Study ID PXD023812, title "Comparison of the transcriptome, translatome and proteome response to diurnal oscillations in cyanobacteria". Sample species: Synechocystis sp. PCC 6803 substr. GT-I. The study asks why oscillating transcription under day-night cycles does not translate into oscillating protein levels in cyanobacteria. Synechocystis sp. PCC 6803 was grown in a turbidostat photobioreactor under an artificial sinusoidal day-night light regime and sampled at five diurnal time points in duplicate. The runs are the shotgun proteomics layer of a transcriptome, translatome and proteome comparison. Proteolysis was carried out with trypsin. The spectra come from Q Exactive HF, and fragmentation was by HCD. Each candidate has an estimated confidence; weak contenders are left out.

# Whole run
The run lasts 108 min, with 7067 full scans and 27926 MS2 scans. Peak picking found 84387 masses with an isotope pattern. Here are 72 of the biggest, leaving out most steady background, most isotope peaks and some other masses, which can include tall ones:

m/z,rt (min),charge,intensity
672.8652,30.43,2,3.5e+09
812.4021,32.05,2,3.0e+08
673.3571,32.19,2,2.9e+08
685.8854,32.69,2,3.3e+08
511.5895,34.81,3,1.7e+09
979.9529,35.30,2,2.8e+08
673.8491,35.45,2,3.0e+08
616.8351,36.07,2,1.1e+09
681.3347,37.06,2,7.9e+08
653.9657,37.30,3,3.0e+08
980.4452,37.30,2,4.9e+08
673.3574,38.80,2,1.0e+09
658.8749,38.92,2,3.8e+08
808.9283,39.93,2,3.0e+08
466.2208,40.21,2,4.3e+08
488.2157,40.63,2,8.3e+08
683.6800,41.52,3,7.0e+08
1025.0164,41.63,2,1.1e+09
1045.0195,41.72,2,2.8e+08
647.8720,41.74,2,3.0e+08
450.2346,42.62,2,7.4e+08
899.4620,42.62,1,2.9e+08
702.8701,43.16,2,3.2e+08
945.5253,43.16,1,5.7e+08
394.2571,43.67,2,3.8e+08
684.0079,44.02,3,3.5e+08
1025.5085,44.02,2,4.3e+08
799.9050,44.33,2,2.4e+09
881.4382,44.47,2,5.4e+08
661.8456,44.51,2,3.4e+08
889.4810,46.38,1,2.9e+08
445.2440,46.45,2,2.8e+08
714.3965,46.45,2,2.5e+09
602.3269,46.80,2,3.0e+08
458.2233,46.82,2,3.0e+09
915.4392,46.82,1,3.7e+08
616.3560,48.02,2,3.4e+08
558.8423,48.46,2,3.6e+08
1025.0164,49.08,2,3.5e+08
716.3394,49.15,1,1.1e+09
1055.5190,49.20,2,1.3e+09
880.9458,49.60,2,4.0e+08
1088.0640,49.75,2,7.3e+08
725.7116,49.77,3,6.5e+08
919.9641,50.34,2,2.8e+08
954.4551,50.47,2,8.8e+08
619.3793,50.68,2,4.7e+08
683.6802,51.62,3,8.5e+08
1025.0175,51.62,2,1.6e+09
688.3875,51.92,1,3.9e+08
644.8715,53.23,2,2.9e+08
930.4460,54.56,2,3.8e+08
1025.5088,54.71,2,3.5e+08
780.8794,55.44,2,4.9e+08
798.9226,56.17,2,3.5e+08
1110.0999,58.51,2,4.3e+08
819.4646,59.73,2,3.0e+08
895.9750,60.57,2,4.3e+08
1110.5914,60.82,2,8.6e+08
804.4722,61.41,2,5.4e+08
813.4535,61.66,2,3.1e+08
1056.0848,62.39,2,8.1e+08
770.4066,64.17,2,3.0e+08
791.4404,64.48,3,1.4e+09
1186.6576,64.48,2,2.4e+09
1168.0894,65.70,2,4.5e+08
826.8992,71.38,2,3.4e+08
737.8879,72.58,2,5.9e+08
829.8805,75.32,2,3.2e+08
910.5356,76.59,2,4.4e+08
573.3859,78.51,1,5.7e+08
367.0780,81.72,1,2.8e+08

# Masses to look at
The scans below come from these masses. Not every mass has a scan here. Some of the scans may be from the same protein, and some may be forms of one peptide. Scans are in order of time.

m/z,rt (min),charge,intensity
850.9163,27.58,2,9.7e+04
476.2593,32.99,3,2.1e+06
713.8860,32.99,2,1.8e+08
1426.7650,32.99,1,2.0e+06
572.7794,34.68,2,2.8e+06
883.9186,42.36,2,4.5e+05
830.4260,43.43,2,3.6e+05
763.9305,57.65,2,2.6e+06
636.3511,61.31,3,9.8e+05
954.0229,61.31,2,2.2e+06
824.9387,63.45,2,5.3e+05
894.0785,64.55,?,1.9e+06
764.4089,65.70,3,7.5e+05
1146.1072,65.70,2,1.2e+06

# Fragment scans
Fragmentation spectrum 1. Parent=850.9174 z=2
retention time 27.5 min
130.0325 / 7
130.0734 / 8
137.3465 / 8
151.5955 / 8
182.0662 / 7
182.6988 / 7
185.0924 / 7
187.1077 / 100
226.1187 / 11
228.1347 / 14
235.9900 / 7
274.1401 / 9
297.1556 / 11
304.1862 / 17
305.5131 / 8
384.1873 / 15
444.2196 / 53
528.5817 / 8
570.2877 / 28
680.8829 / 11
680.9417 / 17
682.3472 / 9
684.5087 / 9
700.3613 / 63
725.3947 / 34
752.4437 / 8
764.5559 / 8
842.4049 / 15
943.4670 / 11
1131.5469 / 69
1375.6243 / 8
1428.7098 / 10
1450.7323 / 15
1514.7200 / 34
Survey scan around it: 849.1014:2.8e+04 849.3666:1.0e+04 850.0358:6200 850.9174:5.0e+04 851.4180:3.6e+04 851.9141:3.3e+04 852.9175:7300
Peak assignments: 187.1077 = y2 +PA, 274.1401 = y3 +S, 570.2877 = y6 +PQA, 444.2196 = b4, 725.3947 = b7 +PAI, 943.4670 = b9 +AM(+15.99), 1131.5469 = b11 +ST, 1514.7200 = b15, 1450.7323 = b15-CH4SO, 842.4049 = prec-NH3++, 185.0924 = internal-SP, 226.1187 = internal-PQ, 297.1556 = internal-PQA, 384.1873 = internal-PQAS
Shortlist: {"RTADPAIAM(+15.99)STPQASPA": "good"}
Protein: Ribonuclease Z (rnz, Q55132)

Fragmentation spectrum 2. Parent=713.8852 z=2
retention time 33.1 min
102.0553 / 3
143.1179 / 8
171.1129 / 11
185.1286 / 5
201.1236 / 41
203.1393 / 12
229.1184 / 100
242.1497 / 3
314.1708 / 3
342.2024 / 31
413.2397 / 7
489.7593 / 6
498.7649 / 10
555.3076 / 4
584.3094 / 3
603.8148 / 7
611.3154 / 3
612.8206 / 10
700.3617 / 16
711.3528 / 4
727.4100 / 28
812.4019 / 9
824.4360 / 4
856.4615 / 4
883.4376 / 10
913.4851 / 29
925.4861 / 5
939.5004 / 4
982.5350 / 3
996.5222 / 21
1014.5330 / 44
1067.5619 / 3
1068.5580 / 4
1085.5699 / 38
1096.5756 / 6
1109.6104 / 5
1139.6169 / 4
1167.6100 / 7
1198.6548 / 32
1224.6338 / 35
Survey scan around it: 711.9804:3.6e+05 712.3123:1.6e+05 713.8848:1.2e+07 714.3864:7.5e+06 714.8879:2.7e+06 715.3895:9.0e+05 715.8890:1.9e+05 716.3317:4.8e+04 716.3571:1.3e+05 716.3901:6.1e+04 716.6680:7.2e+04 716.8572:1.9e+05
Peak assignments: 203.1393 = y2 +LA, 700.3617 = y8, 856.4615 = y9 +R, 913.4851 = y10 +G, 1014.5330 = y11 +T, 1085.5699 = y12 +A, 1198.6548 = y13 +L, 229.1184 = b2 +VE, 342.2024 = b3 +L, 413.2397 = b4 +A, 727.4100 = b7 +TGR, 982.5350 = b10 +PGT, 1096.5756 = b11 +N, 1167.6100 = b12 +A, 584.3094 = b12++, 1224.6338 = b13 +G, 612.8206 = b13++, 185.1286 = y2-H2O, 242.1497 = y3-H2O, 996.5222 = y11-H2O, 498.7649 = y11-H2O++, 1067.5619 = y12-H2O, 603.8148 = b13-H2O++, 201.1236 = a2, 1139.6169 = a12, 143.1179 = internal-GL-CO, 171.1129 = internal-GL, 314.1708 = internal-ELA, 102.0553 = imm(E), 1068.5580 = y12-H2O 13C
Shortlist: {"VELATGRPGTNAGLA": "firm"}
Protein: Phycobilisome 7.8 kDa linker polypeptide, allophycocyanin-associated, core (apcC, Q01950)

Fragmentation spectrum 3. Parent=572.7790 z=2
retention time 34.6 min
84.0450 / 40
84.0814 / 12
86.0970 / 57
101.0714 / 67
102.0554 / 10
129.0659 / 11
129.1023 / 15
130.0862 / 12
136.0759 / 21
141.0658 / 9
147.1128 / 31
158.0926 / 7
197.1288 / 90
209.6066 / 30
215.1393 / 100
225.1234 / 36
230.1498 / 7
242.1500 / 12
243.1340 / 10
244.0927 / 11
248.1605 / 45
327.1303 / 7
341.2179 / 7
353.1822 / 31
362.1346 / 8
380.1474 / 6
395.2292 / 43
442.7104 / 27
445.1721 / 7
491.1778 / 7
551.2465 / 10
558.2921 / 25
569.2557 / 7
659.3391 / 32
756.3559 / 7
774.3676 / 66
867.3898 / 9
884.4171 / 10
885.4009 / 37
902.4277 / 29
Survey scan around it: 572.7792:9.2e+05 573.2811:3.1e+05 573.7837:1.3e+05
Peak assignments: 147.1128 = y1 +K, 248.1605 = y2 +T, 395.2292 = y3 +F, 558.2921 = y4 +Y, 659.3391 = y5 +T, 774.3676 = y6 +N(+0.98), 902.4277 = y7 +Q, 243.1340 = b2 +EL, 129.1023 = y1-H2O, 130.0862 = y1-NH3, 230.1498 = y2-H2O, 756.3559 = y6-H2O, 884.4171 = y7-H2O, 885.4009 = y7-NH3, 442.7104 = y7-H2O++, 225.1234 = b2-H2O, 353.1822 = b3-H2O, 569.2557 = b5-H2O, 102.0554 = a1, 215.1393 = a2, 242.1500 = internal-LQ, 244.0927 = internal-QN(+0.98), 362.1346 = internal-N(+0.98)TY-H2O, 380.1474 = internal-N(+0.98)TY, 84.0450 = imm(E-H2O), 84.0814 = imm(K-NH3), 86.0970 = imm(L/I), 101.0714 = imm(Q), 136.0759 = imm(Y)
Shortlist: {"ELQN(+0.98)TYFTK": "firm"}
Protein: Phycobilisome 7.8 kDa linker polypeptide, allophycocyanin-associated, core (apcC, Q01950)

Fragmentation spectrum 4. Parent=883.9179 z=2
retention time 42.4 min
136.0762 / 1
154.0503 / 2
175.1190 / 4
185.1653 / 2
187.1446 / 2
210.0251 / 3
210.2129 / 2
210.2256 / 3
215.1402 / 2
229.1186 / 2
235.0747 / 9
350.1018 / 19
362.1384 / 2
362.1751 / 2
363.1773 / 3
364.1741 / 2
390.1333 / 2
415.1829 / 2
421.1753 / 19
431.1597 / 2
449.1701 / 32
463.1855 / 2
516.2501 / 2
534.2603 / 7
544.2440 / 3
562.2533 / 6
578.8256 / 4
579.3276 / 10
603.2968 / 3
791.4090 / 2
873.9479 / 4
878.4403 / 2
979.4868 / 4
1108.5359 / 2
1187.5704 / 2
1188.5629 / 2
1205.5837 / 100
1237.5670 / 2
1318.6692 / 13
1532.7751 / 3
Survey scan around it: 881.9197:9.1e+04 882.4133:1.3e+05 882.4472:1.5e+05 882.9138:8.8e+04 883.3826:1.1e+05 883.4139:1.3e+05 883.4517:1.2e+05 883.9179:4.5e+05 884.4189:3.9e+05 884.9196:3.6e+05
Peak assignments: 175.1190 = y1 +R, 791.4090 = y7, 878.4403 = y8 +S, 979.4868 = y9 +T, 1108.5359 = y10 +E, 1205.5837 = y11 +P, 603.2968 = y11++, 1318.6692 = y12 +I, 1532.7751 = y14 +DV, 235.0747 = b2 +SM(+15.99), 350.1018 = b3 +D, 449.1701 = b4 +V, 562.2533 = b5 +I, 1187.5704 = y11-H2O, 1188.5629 = y11-NH3, 431.1597 = b4-H2O, 544.2440 = b5-H2O, 421.1753 = a4, 534.2603 = a5, 362.1384 = internal-M(+15.99)DV, 415.1829 = internal-PETS
Shortlist: {"SM(+15.99)DVIPETSGMETVVR": "firm"}
Protein: Sll0149 protein (sll0149, P74452)

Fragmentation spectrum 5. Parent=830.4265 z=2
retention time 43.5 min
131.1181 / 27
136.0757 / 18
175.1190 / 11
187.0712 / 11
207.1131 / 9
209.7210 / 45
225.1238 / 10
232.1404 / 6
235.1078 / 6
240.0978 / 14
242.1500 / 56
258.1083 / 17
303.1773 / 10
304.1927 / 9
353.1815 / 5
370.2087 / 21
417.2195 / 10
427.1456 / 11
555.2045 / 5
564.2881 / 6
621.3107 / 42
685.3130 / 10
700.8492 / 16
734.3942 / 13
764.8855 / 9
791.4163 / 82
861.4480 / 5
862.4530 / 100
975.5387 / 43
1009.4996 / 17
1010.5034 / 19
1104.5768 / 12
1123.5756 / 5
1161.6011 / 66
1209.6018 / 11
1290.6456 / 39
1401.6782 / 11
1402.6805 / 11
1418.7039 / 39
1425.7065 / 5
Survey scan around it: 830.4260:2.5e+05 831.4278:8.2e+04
Peak assignments: 175.1190 = y1 +R, 232.1404 = y2 +G, 303.1773 = y3 +A, 417.2195 = y4 +N, 564.2881 = y5 +F, 621.3107 = y6 +G, 734.3942 = y7 +L, 791.4163 = y8 +G, 862.4530 = y9 +A, 975.5387 = y10 +I, 1104.5768 = y11 +E, 1161.6011 = y12 +G, 1290.6456 = y13 +E, 1418.7039 = y14 +Q, 242.1500 = b2 +LQ, 370.2087 = b3 +Q, 685.3130 = b6 +EGE, 1401.6782 = y14-NH3, 700.8492 = y14-H2O++, 764.8855 = y15-H2O++, 225.1238 = b2-NH3, 353.1815 = b3-NH3, 187.0712 = internal-EG, 240.0978 = internal-QE-H2O, 258.1083 = internal-QE, 1402.6805 = y14-NH3 13C
Shortlist: {"LQQEGEIAGLGFNAGR": "firm"}
Protein: Sll0149 protein (sll0149, P74452)

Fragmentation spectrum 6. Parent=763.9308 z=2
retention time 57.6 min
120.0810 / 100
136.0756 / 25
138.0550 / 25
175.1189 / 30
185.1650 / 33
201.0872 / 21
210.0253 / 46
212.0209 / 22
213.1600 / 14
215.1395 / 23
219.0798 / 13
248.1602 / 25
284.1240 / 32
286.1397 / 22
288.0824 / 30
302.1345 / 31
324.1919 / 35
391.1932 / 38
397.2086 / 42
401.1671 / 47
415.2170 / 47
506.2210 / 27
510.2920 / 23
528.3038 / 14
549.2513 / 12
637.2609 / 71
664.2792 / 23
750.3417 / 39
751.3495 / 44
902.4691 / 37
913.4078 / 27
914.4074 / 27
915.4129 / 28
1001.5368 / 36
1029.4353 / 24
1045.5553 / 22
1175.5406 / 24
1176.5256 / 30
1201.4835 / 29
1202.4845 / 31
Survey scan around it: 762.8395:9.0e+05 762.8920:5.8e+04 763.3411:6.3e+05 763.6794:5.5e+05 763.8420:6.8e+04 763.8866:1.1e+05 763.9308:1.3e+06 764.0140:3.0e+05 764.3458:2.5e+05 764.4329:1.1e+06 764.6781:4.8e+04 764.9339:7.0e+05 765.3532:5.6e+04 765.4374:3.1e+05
Peak assignments: 175.1189 = y1 +R, 902.4691 = y8, 1001.5368 = y9 +V, 213.1600 = b2 +LV, 185.1650 = a2
Shortlist: {"LVAELVNSIDQLGR": "good"}
Protein: Uncharacterized protein sll0005 (sll0005, Q55680)

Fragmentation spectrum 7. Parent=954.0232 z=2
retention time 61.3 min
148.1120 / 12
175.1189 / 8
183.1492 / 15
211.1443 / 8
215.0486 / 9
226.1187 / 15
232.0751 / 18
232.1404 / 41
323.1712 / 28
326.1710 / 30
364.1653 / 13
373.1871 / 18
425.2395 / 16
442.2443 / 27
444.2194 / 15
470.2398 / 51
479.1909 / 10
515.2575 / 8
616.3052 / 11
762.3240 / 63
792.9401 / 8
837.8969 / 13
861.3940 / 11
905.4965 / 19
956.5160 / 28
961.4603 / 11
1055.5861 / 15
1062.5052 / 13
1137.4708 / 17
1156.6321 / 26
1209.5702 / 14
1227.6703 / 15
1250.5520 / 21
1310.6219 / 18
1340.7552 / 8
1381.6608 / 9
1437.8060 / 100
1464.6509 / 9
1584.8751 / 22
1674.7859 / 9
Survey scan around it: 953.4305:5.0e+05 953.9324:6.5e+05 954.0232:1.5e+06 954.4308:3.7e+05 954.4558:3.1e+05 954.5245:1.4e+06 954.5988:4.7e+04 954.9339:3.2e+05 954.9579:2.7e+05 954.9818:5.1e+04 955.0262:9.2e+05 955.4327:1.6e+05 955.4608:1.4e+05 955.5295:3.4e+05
Peak assignments: 175.1189 = y1 +R, 232.1404 = y2 +G, 444.2194 = y4 +PD, 515.2575 = y5 +A, 616.3052 = y6 +T, 956.5160 = y10, 1055.5861 = y11 +V, 1156.6321 = y12 +T, 1227.6703 = y13 +A, 1340.7552 = y14 +L, 1437.8060 = y15 +P, 1584.8751 = y16 +F, 792.9401 = y16++, 905.4965 = y18++ +PQ, 323.1712 = b3 +PPQ, 470.2398 = b4 +F, 442.2443 = a4, 183.1492 = internal-PL-CO, 211.1443 = internal-PL, 226.1187 = internal-PQ, 373.1871 = internal-PQF
Shortlist: {"PPQFPLATVGALVTAPDGR": "firm"}
Protein: Sll1537 protein (sll1537, P74341)
Another precursor seems to contribute: AC(+57.02)PLDVLEM(+15.99)VPWDGC(+57.02)K/2 at m/z 953.43, with 232.0751 = b2, 364.1653 = y3, 479.1909 = y4, 762.3240 = y6, 861.3940 = y7, 1137.4708 = y9, 1250.5520 = y10, 1464.6509 = y12, 1674.7859 = y14

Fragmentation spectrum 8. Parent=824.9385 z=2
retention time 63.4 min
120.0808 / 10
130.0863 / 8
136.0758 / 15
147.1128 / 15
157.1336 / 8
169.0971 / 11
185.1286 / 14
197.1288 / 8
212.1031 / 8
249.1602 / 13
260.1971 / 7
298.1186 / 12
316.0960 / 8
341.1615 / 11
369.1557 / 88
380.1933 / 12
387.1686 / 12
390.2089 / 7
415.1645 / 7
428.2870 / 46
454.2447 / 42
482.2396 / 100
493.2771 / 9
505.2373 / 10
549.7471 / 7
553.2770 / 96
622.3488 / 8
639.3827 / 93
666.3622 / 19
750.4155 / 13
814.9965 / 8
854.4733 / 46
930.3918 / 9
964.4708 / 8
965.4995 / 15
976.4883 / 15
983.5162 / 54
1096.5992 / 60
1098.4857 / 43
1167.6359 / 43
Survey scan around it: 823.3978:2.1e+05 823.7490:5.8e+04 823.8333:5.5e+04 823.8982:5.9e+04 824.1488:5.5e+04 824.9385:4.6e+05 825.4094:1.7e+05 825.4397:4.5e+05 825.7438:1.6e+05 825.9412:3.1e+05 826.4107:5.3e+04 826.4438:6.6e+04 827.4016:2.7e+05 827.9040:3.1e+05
Peak assignments: 147.1128 = y1 +K, 260.1971 = y2 +I, 428.2870 = y4 +PA, 639.3827 = y6 +PN, 854.4733 = y8 +SQ, 983.5162 = y9 +E, 1096.5992 = y10 +L, 1167.6359 = y11 +A, 298.1186 = b2 +(-17.03)-QW, 369.1557 = b3 +A, 482.2396 = b4 +L, 553.2770 = b5 +A, 666.3622 = b6 +L, 130.0863 = y1-NH3, 750.4155 = y7-NH3, 965.4995 = y9-H2O, 341.1615 = a3, 454.2447 = a4, 157.1336 = internal-AL-CO, 169.0971 = internal-PA, 185.1286 = internal-AL, 212.1031 = internal-PN, 380.1933 = internal-PNPA, 493.2771 = internal-PNPAI
Shortlist: {"(-17.03)-QWALALESQPNPAIK": "firm"}
Protein: Uncharacterized protein sll0005 (sll0005, Q55680)

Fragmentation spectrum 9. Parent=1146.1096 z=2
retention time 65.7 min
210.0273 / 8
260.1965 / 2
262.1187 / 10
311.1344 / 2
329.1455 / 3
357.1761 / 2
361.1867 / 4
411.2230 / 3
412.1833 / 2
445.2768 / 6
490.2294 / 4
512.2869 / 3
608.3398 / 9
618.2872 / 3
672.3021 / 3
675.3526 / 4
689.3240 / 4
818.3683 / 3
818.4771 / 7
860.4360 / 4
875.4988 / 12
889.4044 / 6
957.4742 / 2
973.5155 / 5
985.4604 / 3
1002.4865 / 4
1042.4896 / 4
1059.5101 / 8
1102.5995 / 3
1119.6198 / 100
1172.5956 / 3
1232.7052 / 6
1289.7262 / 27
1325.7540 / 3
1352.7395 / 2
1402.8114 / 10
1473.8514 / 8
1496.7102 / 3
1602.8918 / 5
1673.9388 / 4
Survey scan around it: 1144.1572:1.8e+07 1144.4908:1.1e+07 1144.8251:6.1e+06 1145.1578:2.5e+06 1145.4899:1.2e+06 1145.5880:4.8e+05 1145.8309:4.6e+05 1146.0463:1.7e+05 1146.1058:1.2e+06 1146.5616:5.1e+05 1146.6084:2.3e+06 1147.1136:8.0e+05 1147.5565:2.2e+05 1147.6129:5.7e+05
Peak assignments: 260.1965 = y2 +LK, 445.2768 = y4 +GQ, 608.3398 = y5 +Y, 818.4771 = y7 +PI, 875.4988 = y8 +G, 1119.6198 = y10 +PF, 1232.7052 = y11 +I, 1289.7262 = y12 +G, 1402.8114 = y13 +L, 1473.8514 = y14 +A, 1602.8918 = y15 +E, 1673.9388 = y16 +A, 262.1187 = b2 +FN, 361.1867 = b3 +V, 490.2294 = b4 +E, 618.2872 = b5 +Q, 689.3240 = b6 +A, 818.3683 = b7 +E, 889.4044 = b8 +A, 1002.4865 = b9 +L, 1059.5101 = b10 +G, 1172.5956 = b11 +I, 1102.5995 = y10-NH3, 672.3021 = b6-NH3, 985.4604 = b9-NH3, 1042.4896 = b10-NH3, 311.1344 = internal-EQA-H2O, 329.1455 = internal-EQA, 357.1761 = internal-VEQ, 512.2869 = internal-PFGPI, 675.3526 = internal-PFGPIY
Shortlist: {"FNVEQAEALGIPFGPIYGQLK": "firm"}
Protein: Ribonuclease Z (rnz, Q55132)

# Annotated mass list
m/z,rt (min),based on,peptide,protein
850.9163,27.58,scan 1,RTADPAIAM(+15.99)STPQASPA,rnz
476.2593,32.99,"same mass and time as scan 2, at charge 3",VELATGRPGTNAGLA,apcC
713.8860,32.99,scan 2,VELATGRPGTNAGLA,apcC
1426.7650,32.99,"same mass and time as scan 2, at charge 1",VELATGRPGTNAGLA,apcC
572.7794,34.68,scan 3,ELQN(+0.98)TYFTK,apcC
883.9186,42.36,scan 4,SM(+15.99)DVIPETSGMETVVR,Sll0149 protein (P74452)
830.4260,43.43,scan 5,LQQEGEIAGLGFNAGR,Sll0149 protein (P74452)
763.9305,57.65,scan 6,LVAELVNSIDQLGR,sll0005
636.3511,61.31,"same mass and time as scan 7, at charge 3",PPQFPLATVGALVTAPDGR,Sll1537 protein (P74341)
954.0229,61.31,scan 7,PPQFPLATVGALVTAPDGR,Sll1537 protein (P74341)
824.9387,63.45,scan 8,(-17.03)-QWALALESQPNPAIK,sll0005
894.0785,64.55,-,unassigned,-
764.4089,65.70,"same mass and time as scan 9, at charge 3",FNVEQAEALGIPFGPIYGQLK,rnz
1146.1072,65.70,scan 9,FNVEQAEALGIPFGPIYGQLK,rnz

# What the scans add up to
- Scans 1 and 9: 2 peptides of Ribonuclease Z (rnz, Q55132). These scans cover residues 158-178 and 310-326 of its 326 residues.
- Scans 2 and 3: 2 peptides of Phycobilisome 7.8 kDa linker polypeptide, allophycocyanin-associated, core (apcC, Q01950). These scans cover residues 21-29 and 53-67 of its 67 residues.
- Scans 4 and 5: 2 peptides of Sll0149 protein (sll0149, P74452). These scans cover residues 97-112 and 468-483 of its 584 residues.
- Scans 6 and 8: 2 peptides of Uncharacterized protein sll0005 (sll0005, Q55680). These scans cover residues 545-558 and 662-676 of its 681 residues.